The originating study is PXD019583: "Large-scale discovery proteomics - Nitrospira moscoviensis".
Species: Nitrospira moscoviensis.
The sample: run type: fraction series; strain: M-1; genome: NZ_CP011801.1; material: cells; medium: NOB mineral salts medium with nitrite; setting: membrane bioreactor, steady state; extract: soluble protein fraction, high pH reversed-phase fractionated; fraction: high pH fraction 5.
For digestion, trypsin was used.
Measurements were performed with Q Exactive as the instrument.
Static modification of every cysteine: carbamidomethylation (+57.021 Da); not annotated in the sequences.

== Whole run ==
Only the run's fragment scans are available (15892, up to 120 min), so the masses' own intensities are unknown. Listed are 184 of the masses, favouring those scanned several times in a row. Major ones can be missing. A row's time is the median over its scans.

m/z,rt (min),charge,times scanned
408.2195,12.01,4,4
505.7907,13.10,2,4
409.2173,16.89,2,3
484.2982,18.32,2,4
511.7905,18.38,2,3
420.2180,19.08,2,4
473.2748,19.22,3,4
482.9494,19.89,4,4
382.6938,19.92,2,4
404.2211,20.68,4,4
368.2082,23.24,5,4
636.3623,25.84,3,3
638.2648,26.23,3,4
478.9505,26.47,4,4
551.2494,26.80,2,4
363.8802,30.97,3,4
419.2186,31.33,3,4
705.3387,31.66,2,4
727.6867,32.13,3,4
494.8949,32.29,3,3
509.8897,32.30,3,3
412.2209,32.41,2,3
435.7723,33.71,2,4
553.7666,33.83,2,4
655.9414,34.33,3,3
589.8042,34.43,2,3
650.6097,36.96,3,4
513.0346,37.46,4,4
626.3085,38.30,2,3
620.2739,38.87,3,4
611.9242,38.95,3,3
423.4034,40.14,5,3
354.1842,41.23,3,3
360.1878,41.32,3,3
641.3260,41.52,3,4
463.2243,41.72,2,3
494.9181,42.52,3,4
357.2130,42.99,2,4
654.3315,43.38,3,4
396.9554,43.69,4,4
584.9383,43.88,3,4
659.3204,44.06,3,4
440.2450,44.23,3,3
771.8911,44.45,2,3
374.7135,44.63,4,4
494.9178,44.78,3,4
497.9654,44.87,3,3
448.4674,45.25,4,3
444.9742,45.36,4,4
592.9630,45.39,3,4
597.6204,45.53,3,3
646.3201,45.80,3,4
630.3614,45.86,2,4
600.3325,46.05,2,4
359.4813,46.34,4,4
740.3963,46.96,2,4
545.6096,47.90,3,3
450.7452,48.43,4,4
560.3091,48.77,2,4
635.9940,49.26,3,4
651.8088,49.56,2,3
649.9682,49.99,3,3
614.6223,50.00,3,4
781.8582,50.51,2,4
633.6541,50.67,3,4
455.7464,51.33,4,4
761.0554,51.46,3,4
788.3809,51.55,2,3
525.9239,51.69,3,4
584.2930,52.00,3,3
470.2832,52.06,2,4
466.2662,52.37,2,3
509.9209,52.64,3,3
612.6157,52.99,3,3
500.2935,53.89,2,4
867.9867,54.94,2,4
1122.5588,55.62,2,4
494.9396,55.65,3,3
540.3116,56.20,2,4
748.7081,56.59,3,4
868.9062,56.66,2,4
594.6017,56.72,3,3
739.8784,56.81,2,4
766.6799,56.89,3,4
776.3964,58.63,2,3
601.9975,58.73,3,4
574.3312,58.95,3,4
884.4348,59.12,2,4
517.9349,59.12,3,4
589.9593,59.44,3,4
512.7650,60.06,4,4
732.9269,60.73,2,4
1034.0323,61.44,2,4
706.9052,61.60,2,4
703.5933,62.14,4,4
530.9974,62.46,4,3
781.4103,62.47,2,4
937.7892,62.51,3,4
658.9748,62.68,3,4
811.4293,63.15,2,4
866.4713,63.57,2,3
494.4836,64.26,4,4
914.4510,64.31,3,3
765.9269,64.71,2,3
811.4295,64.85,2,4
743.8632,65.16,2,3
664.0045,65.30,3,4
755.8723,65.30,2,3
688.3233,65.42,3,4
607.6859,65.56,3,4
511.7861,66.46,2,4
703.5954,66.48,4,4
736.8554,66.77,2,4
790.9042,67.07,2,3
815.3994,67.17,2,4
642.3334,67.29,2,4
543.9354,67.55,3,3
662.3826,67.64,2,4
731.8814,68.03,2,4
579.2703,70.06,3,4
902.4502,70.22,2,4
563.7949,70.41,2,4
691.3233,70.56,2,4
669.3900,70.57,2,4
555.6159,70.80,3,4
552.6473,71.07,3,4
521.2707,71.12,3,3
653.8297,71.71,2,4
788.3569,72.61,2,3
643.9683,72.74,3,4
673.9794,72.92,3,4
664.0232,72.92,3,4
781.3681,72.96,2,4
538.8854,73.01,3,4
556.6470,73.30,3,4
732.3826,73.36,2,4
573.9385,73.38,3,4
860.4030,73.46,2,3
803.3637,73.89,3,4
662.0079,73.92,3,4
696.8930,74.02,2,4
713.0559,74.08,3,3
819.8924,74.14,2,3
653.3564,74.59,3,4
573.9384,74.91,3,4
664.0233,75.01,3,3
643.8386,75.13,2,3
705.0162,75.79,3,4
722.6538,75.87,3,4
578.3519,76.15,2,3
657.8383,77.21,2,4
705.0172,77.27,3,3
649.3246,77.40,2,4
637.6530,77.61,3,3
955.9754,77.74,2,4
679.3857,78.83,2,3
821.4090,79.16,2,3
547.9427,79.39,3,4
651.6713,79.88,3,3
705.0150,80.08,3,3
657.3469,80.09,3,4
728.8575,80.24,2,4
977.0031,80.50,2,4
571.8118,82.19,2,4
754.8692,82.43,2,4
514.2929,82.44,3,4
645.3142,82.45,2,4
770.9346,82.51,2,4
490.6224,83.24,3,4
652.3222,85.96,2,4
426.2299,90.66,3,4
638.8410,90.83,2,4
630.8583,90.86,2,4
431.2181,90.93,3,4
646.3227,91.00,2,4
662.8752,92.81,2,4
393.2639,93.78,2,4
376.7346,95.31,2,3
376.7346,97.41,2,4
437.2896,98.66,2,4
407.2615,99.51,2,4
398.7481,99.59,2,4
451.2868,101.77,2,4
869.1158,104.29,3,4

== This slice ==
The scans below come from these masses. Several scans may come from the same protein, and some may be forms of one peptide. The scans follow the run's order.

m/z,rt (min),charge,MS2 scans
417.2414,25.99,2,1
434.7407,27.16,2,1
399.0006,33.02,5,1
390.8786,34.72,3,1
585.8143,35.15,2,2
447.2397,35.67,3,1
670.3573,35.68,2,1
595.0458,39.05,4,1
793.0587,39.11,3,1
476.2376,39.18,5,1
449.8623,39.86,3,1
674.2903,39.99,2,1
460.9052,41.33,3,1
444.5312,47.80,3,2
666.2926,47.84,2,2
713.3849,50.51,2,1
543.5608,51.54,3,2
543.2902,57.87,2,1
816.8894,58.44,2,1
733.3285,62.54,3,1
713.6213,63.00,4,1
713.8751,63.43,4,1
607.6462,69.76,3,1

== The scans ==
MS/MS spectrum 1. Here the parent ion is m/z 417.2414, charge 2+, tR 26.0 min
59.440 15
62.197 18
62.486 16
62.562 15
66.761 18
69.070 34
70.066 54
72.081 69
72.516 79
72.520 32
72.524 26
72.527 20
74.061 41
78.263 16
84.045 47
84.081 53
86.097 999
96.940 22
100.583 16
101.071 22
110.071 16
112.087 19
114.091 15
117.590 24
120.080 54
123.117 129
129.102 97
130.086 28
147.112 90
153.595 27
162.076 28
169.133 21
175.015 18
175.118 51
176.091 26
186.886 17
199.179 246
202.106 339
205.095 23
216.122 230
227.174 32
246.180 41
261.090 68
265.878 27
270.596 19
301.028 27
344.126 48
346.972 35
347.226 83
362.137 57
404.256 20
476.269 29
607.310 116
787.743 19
Ranked matches:
#1 IIMETVK (secure)
Ions assigned: 72.08: immonium V, 74.06: immonium T, 84.05: immonium E-H2O, 84.08: immonium K-NH3, 86.10: immonium L/I, 129.10: y1-H2O+, 130.09: y1-NH3+, 147.11: y1+, 199.18: a2+, 227.17: b2+, 246.18: y2+, 261.09: int. ME, 344.13: int. MET-H2O, 347.23: y3+, 362.14: int. MET, 476.27: y4+, 607.31: y5+

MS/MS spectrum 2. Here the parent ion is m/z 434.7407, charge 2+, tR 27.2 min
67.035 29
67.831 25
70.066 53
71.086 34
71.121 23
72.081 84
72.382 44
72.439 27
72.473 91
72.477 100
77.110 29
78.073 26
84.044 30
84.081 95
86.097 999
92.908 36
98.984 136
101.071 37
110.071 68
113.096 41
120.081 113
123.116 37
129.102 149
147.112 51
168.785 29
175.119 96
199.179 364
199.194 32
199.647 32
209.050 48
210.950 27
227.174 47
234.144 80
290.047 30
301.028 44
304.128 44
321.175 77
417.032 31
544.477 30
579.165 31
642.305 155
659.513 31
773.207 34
Ranked matches:
#1 LLSSFSSK (probable)
Ions assigned: 84.08: immonium K-NH3, 86.10: immonium L/I, 120.08: immonium F, 129.10: y1-H2O+, 147.11: y1+, 199.18: a2+, 227.17: b2+, 234.14: y2+, 321.18: y3+, 642.31: y6+

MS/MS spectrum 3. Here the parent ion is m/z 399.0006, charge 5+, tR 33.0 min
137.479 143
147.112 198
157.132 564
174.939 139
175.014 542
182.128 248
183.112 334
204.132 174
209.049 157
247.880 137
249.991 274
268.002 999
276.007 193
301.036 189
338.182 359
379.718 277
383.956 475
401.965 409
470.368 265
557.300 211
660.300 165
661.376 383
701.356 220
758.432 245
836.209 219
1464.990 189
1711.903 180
Ranked matches: no reliable match

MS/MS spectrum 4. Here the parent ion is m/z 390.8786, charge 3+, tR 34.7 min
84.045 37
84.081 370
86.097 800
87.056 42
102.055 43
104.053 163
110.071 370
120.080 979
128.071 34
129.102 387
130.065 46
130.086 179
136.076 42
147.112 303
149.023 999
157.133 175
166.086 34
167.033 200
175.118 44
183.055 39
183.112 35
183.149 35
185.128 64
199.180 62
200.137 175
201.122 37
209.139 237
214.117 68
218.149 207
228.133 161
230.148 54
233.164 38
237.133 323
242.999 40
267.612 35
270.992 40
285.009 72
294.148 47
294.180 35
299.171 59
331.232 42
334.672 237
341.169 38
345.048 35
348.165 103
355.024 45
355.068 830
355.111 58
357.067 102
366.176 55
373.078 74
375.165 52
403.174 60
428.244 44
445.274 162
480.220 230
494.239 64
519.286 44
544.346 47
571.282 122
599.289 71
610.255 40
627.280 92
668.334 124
Ranked matches:
#1 HVENFVNLAK (secure)
Ions assigned: 84.05: immonium E-H2O, 84.08: immonium K-NH3, 86.10: immonium L/I, 87.06: immonium N, 102.06: immonium E, 110.07: immonium H, 120.08: immonium F, 129.10: y1-H2O+, 130.09: y1-NH3+, 147.11: y1+, 157.13: int. LA-CO, 185.13: int. LA, 200.14: y2-H2O+, 201.12: y2-NH3+, 209.14: a2+, 214.12: int. VN, 218.15: y2+, 228.13: int. NL, 237.13: b2+, 299.17: int. NLA, 331.23: y3+, 348.17: b3-H2O+, 366.18: b3+, 428.24: y4-NH3+, 445.27: y4+, 480.22: b4+, 544.35: y5+, 599.29: a5+, 610.26: b5-NH3+, 627.28: b5+

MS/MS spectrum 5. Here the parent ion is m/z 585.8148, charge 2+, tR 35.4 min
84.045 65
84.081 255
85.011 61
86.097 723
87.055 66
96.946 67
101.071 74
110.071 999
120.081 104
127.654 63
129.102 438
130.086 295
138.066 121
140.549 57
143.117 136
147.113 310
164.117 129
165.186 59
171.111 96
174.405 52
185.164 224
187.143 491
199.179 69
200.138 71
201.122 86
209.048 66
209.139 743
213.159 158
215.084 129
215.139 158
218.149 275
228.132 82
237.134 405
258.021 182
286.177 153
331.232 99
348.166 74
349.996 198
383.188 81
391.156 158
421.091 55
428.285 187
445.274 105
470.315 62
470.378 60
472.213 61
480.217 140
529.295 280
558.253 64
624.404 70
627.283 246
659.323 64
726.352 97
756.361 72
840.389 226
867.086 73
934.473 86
Same neutral mass as scan 4, in a different charge state. Shared peaks include scan 4's b2+, b4+, b5+, y1+, y2+, y3+ and y4+.
Ranked matches:
#1 HVENFVNLAK (secure)
Ions assigned: 84.05: immonium E-H2O, 84.08: immonium K-NH3, 86.10: immonium L/I, 87.06: immonium N, 110.07: immonium H, 120.08: immonium F, 129.10: y1-H2O+, 130.09: y1-NH3+, 147.11: y1+, 200.14: y2-H2O+, 201.12: y2-NH3+, 209.14: a2+, 218.15: y2+, 228.13: int. NL, 237.13: b2+, 331.23: y3+, 348.17: b3-H2O+, 391.16: int. ENF, 445.27: y4+, 480.22: b4+, 627.28: b5+, 726.35: b6+, 840.39: b7+

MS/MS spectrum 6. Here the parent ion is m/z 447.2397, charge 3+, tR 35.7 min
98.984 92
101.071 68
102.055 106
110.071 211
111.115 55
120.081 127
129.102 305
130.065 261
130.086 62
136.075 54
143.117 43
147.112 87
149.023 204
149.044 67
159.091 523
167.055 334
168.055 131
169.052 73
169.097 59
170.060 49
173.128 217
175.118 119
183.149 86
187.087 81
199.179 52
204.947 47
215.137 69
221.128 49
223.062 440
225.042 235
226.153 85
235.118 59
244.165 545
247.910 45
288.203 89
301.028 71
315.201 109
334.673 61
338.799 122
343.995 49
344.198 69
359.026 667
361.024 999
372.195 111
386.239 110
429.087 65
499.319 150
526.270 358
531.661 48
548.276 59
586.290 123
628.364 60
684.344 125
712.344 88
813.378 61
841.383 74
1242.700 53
Ranked matches:
#1 RQSPGWELAAPK (secure)
Ions assigned: 101.07: immonium Q, 102.06: immonium E, 129.10: y1-H2O+, 130.09: y1-NH3+, 147.11: y1+, 159.09: immonium W, 226.15: y2-H2O+, 244.17: y2+, 315.20: y3+, 344.20: a3+, 372.20: b3+, 386.24: y4+, 499.32: y5+, 526.27: b5+, 628.36: y6+, 712.34: b6+, 841.38: b7+

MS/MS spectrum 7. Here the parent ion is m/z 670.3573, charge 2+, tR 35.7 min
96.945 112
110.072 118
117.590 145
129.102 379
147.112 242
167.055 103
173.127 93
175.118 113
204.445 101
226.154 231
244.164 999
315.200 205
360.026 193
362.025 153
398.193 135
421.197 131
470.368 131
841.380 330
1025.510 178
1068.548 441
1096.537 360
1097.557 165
The same neutral mass as scan 6, in a different charge state and at about the same time. The peaks in common include scan 6's b7+, y1+, y2+ and y3+.
Ranked matches:
#1 RQSPGWELAAPK (probable)
Ions assigned: 129.10: y1-H2O+, 147.11: y1+, 226.15: y2-H2O+, 244.16: y2+, 315.20: y3+, 421.20: b7++, 841.38: b7+, 1025.51: b9+, 1068.55: a10+, 1096.54: b10+

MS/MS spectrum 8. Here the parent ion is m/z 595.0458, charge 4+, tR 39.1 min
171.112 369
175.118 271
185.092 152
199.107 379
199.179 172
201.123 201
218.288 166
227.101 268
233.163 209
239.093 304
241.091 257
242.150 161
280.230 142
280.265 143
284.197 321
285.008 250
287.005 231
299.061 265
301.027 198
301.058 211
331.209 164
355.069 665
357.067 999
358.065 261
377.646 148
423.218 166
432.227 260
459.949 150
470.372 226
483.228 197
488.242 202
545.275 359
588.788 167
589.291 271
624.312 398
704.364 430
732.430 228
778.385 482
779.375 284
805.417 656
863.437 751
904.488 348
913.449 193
Ranked matches:
#1 TLHGTGGPGYFLSPEPNDRPHK (uncertain)
Ions assigned: 423.22: y7-H2O++, 432.23: y7++, 483.23: int. PNDR, 488.24: y8-NH3++, 545.28: y9++, 588.79: y10++, 624.31: b7+, 778.39: b9+, 863.44: y7+

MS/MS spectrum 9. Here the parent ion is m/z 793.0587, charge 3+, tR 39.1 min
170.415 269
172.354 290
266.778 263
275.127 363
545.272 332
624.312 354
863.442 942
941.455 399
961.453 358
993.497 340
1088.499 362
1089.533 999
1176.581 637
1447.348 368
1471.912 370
Ranked matches:
#1 TLHGTGGPGYFLSPEPNDRPHK (probable)
Ions assigned: 545.27: y9++, 624.31: b7+, 863.44: y7+, 941.46: b10+, 1088.50: b11+, 1089.53: y9+, 1176.58: y10+

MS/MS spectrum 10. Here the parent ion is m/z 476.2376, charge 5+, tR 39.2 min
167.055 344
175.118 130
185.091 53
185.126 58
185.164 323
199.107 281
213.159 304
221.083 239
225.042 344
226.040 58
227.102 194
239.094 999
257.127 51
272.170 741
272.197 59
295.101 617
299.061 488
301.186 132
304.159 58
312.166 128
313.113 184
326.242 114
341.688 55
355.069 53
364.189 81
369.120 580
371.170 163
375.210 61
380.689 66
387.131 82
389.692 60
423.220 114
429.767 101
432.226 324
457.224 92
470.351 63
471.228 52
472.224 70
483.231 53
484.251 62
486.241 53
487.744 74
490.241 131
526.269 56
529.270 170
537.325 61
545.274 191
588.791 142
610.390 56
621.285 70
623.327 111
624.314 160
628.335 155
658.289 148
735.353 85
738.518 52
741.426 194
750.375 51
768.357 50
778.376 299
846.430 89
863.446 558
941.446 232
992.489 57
Same neutral mass as scan 9, at another charge and at about the same time. Recurring here: that scan's b7+, b10+, y7+ and y9++.
Ranked matches:
#1 TLHGTGGPGYFLSPEPNDRPHK (probable)
Ions assigned: 380.69: b9-H2O++, 389.69: b9++, 423.22: y7-H2O++, 432.23: y7++, 471.23: b10++, 483.23: int. PNDR, 487.74: y8-H2O++, 537.33: y4+, 545.27: y9++, 588.79: y10++, 624.31: b7+, 778.38: b9+, 863.45: y7+, 941.45: b10+, 992.49: y8+

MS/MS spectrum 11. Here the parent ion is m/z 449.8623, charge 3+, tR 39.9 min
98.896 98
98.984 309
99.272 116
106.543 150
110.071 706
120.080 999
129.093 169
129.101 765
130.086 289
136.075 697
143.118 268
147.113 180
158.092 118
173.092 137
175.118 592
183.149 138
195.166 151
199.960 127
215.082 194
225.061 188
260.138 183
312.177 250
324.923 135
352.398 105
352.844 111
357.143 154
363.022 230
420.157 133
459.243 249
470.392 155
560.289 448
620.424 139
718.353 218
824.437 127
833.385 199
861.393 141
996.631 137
Ranked matches:
#1 M[Oxidation]GFYDGTTFHR (secure)
Ions assigned: 110.07: immonium H, 120.08: immonium F, 136.08: immonium Y, 158.09: y1-NH3+, 175.12: y1+, 312.18: y2+, 459.24: y3+, 560.29: y4+, 718.35: y6+, 833.39: y7+

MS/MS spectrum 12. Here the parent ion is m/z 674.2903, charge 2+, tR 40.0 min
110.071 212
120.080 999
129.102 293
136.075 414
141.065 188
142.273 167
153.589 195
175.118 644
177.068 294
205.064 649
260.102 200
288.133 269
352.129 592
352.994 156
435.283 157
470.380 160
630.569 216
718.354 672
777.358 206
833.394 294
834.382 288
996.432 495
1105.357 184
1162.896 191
Same neutral mass as scan 11, at another charge and at about the same time. The peaks in common include scan 11's y1+, y6+ and y7+.
Ranked matches:
#1 M[Oxidation]GFYDGTTFHR (secure)
Ions assigned: 110.07: immonium H, 120.08: immonium F, 136.08: immonium Y, 141.07: b2-CH4SO+, 175.12: y1+, 177.07: a2+, 205.06: b2+, 288.13: b3-CH4SO+, 352.13: b3+, 718.35: y6+, 833.39: y7+

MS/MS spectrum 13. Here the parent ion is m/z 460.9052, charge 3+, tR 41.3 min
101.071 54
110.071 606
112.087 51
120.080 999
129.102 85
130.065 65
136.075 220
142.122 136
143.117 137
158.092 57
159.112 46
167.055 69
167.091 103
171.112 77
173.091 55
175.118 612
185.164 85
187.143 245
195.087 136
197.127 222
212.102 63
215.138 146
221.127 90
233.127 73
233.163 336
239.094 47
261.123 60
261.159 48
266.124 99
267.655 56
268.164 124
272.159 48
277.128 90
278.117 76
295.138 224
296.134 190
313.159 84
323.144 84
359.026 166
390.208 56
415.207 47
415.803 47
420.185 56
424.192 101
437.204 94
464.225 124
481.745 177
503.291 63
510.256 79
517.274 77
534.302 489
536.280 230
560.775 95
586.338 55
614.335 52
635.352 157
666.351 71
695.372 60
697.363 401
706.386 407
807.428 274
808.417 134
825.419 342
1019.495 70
Ranked matches:
#1 LFTGHQYPYVR (secure)
Ions assigned: 101.07: immonium Q, 110.07: immonium H, 112.09: immonium R-NH3, 120.08: immonium F, 136.08: immonium Y, 158.09: y1-NH3+, 167.09: int. GH-CO, 175.12: y1+, 195.09: int. GH, 233.13: int. YP-CO, 233.16: a2+, 261.12: int. YP, 261.16: b2+, 266.12: int. HQ, 267.66: y4++, 296.13: int. TGH, 323.14: int. GHQ, 415.21: b7-H2O++, 424.19: int. TGHQ, 464.23: b8-NH3++, 481.75: y7++, 510.26: y8++, 517.27: y4-NH3+, 534.30: y4+, 560.78: y9++, 697.36: y5+, 825.42: y6+, 1019.50: y8+
Likely also present: ITAVVFDR (2+, m/z 460.76): 215.14: b2+, 536.28: y4+, 635.35: y5+, 706.39: y6+, 807.43: y7+

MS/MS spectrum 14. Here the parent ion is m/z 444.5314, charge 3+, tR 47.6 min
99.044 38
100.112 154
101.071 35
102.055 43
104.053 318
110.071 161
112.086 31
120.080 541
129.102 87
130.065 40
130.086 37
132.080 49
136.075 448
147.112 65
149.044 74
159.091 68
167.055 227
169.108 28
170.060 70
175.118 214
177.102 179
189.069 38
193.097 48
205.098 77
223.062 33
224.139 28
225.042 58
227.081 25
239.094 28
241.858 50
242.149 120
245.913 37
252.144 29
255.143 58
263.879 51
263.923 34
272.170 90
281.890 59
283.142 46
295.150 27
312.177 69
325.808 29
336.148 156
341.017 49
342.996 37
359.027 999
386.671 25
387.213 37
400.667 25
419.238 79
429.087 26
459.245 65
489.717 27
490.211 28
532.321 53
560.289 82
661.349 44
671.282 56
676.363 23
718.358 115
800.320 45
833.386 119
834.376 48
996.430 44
Against scan 11, this peptide measures about 15.99 Da lighter. Shared peaks include scan 11's y1+, y2+, y3+, y4+, y6+ and y7+.
Ranked matches:
#1 MGFYDGTTFHR (secure)
Ions assigned: 104.05: immonium M, 110.07: immonium H, 112.09: immonium R-NH3, 120.08: immonium F, 136.08: immonium Y, 175.12: y1+, 189.07: b2+, 295.15: y2-NH3+, 312.18: y2+, 459.25: y3+, 489.72: y8-H2O++, 490.21: y8-NH3++, 560.29: y4+, 718.36: y6+, 833.39: y7+

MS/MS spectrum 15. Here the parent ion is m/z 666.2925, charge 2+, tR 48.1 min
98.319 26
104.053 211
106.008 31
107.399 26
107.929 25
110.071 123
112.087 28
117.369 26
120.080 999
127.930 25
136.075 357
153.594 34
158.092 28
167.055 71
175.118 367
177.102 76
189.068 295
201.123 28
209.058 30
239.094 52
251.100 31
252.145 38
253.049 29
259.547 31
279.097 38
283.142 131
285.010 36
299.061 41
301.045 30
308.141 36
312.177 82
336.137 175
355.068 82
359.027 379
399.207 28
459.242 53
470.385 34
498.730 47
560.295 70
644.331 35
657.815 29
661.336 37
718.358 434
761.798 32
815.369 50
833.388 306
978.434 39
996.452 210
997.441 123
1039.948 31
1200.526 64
The same neutral mass as scan 14, in a different charge state and at about the same time. Shared peaks include scan 14's b2+, y1+, y2+, y3+, y4+, y6+ and y7+.
Ranked matches:
#1 MGFYDGTTFHR (secure)
Ions assigned: 104.05: immonium M, 110.07: immonium H, 112.09: immonium R-NH3, 120.08: immonium F, 136.08: immonium Y, 158.09: y1-NH3+, 175.12: y1+, 189.07: b2+, 251.10: int. YD-CO, 279.10: int. YD, 308.14: a3+, 312.18: y2+, 336.14: b3+, 459.24: y3+, 498.73: y8++, 560.30: y4+, 661.34: y5+, 718.36: y6+, 815.37: y7-H2O+, 833.39: y7+, 978.43: y8-H2O+, 996.45: y8+, 1200.53: y10+

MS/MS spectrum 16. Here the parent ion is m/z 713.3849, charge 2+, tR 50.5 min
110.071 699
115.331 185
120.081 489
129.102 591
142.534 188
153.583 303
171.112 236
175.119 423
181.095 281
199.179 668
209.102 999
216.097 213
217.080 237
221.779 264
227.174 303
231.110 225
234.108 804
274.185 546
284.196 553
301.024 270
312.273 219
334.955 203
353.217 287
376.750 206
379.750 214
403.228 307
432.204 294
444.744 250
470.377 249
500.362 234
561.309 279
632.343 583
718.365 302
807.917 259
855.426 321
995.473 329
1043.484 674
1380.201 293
Ranked matches:
#1 LLGVSTHSLDEVR (secure)
Ions assigned: 110.07: immonium H, 175.12: y1+, 199.18: a2+, 227.17: b2+, 274.19: y2+, 284.20: b3+, 403.23: y3+, 718.37: y6+, 855.43: y7+

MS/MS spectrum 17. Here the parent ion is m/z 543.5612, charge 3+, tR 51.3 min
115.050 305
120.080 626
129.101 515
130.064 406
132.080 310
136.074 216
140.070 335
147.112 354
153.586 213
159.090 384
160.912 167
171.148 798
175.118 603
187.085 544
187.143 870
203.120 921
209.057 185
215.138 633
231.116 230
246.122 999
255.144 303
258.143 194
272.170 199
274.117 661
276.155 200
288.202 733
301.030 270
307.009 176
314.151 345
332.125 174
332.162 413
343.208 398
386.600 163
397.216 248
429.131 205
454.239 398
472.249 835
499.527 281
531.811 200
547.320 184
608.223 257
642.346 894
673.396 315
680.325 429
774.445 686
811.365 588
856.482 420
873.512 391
Ranked matches: none found

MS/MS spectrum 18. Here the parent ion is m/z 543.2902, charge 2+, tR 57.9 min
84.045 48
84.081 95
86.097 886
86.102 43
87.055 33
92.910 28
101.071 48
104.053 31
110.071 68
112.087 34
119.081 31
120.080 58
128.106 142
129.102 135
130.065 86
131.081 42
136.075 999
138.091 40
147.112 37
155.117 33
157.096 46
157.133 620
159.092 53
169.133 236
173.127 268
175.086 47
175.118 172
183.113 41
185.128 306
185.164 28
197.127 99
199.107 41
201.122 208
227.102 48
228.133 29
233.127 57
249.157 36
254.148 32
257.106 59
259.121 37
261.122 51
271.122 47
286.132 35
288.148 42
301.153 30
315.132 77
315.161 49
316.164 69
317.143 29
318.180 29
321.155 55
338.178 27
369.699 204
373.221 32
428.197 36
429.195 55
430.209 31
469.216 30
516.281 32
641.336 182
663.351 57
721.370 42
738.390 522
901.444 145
Ranked matches:
#1 AIYPVGFYR (secure)
Ions assigned: 86.10: immonium L/I, 112.09: immonium R-NH3, 120.08: immonium F, 129.10: int. VG-CO, 136.08: immonium Y, 157.10: int. VG, 157.13: a2+, 169.13: int. PV-CO, 175.12: y1+, 185.13: b2+, 197.13: int. PV, 233.13: int. YP-CO, 254.15: int. PVG, 261.12: int. YP, 321.16: y2-NH3+, 338.18: y2+, 369.70: y6++, 641.34: y5+, 721.37: y6-NH3+, 738.39: y6+, 901.44: y7+

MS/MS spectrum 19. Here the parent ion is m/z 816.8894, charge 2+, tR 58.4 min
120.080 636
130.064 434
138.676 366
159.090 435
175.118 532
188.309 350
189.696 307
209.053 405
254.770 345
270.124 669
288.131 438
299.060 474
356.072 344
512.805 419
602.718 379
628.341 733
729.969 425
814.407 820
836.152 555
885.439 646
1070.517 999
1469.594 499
Ranked matches:
#1 WTFQGQAGEGPGLER (probable)
Ions assigned: 120.08: immonium F, 159.09: immonium W, 175.12: y1+, 270.12: b2-H2O+, 288.13: b2+, 628.34: y6+, 814.41: y8+, 885.44: y9+, 1070.52: y11+

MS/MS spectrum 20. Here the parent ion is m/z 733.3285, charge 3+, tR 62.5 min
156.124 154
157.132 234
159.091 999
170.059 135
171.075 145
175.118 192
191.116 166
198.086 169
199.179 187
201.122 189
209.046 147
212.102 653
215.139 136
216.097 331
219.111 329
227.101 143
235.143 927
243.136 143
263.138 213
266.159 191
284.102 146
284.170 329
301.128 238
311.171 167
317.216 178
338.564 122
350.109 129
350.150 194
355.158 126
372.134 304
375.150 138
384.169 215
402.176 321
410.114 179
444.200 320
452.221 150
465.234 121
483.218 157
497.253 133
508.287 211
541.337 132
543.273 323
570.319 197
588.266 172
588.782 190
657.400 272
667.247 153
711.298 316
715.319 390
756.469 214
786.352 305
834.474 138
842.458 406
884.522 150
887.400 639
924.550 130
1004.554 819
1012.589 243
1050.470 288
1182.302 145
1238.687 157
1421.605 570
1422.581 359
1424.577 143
Ranked matches:
#1 VYWNTIPNCYTAGDVCHK (secure)
Ions assigned: 159.09: immonium W, 235.14: a2+, 263.14: b2+, 266.16: y2-H2O+, 284.17: y2+, 372.13: int. PNC, 402.18: int. WNT, 444.20: y3+, 543.27: y4+, 711.30: y12++, 715.32: y6+, 786.35: y7+, 887.40: y8+, 1050.47: y9+, 1421.61: y12+

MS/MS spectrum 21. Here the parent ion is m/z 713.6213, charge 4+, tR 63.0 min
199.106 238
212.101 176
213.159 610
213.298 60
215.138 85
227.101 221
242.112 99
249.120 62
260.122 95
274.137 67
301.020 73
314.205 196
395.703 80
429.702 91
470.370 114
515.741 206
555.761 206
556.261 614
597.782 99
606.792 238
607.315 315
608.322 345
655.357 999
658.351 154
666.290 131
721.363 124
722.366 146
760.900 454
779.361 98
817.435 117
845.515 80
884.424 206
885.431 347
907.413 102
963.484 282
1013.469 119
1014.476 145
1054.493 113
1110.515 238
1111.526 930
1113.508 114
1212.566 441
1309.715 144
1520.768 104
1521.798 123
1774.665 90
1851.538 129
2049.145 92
Ranked matches:
#1 QSVQSATSSATAVIPNPPTIKDSPAVER (uncertain)
Ions assigned: 655.36: y12++, 658.35: y6+, 760.90: y14++, 817.44: y15++, 1309.72: y12+

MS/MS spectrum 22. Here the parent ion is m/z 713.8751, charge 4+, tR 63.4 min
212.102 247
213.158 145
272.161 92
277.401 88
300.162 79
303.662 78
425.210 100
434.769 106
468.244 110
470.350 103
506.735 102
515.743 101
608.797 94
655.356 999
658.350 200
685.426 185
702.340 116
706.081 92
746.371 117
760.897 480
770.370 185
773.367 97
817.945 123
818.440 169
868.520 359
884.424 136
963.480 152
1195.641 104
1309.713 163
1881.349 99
Ranked matches:
#1 QSVQSATSSATAVIPNPPTIKDSPAVER as its M+1 isotope (uncertain)
Ions assigned: 212.10: int. PN, 213.16: int. VI, 272.16: int. TAV, 425.21: b4-H2O+, 655.36: y12++, 658.35: y6+, 702.34: b7+, 760.90: y14++, 773.37: y7+, 1195.64: y11-NH3+, 1309.71: y12+

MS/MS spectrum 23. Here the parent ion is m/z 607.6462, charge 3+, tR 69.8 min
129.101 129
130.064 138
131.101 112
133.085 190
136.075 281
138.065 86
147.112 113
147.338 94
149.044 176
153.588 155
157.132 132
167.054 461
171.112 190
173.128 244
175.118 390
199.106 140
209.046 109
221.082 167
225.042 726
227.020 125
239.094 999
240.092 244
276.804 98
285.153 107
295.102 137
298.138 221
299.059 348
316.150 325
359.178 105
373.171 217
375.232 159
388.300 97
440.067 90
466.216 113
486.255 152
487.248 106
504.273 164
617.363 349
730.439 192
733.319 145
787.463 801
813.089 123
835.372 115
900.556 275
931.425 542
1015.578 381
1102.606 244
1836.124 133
Ranked matches: no reliable match
Several fragments fit a peptide of similar m/z: ISDLGLIEISR (2+, m/z 608.35): 175.12: y1+, 316.15: b3+, 375.23: y3+, 486.26: b5+, 617.36: y5+, 787.46: y7+, 900.56: y8+, 1015.58: y9+, 1102.61: y10+

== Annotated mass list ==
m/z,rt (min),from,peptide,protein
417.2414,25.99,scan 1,IIMETVK,thiG
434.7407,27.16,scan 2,LLSSFSSK,Putative regulatory protein FmdB zinc ribbon domain-containing protein (A0A0K2G9B5)
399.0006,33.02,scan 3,unlabelled,-
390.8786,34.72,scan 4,HVENFVNLAK,ppiC
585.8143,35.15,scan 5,HVENFVNLAK,ppiC
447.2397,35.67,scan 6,RQSPGWELAAPK,acsA
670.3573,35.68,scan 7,RQSPGWELAAPK,acsA
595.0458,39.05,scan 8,TLHGTGGPGYFLSPEPNDRPHK (uncertain),"ppiC, if the peptide is right"
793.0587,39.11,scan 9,TLHGTGGPGYFLSPEPNDRPHK,ppiC
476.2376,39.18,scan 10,TLHGTGGPGYFLSPEPNDRPHK,ppiC
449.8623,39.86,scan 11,M[Oxidation]GFYDGTTFHR,ppiC
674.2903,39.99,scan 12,M[Oxidation]GFYDGTTFHR,ppiC
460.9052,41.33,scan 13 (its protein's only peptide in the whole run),LFTGHQYPYVR,Uncharacterized protein (A0A0K2GHQ1) (rests on one peptide)
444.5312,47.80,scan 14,MGFYDGTTFHR,ppiC
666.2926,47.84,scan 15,MGFYDGTTFHR,ppiC
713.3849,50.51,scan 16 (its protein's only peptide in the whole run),LLGVSTHSLDEVR,thiE (rests on one peptide)
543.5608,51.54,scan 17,unlabelled,-
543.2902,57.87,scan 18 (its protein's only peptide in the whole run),AIYPVGFYR,nth (rests on one peptide)
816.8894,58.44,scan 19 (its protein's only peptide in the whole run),WTFQGQAGEGPGLER,Uncharacterized protein (A0A0K2G7F0) (rests on one peptide)
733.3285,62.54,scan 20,VYWNTIPNCYTAGDVCHK,acsA
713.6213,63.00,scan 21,QSVQSATSSATAVIPNPPTIKDSPAVER (uncertain),"Uncharacterized protein (A0A0K2GHC7), if the peptide is right"
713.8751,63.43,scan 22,QSVQSATSSATAVIPNPPTIKDSPAVER as its M+1 isotope (uncertain),"Uncharacterized protein (A0A0K2GHC7), if the peptide is right"
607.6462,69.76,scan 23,unlabelled,-

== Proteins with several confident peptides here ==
- Scans 4, 5, 9, 10, 11, 12, 14 and 15: 3 peptides of Peptidyl-prolyl cis-trans isomerase (ppiC, A0A0K2GG93). These scans cover residues 48-68 and 88-109 of its 188 residues. Scan 8 may belong here too.
- Scans 6, 7 and 20: 2 peptides of Acetate--CoA ligase (acsA, A0A0K2GF43). These scans cover residues 222-233 and 484-501 of its 629 residues.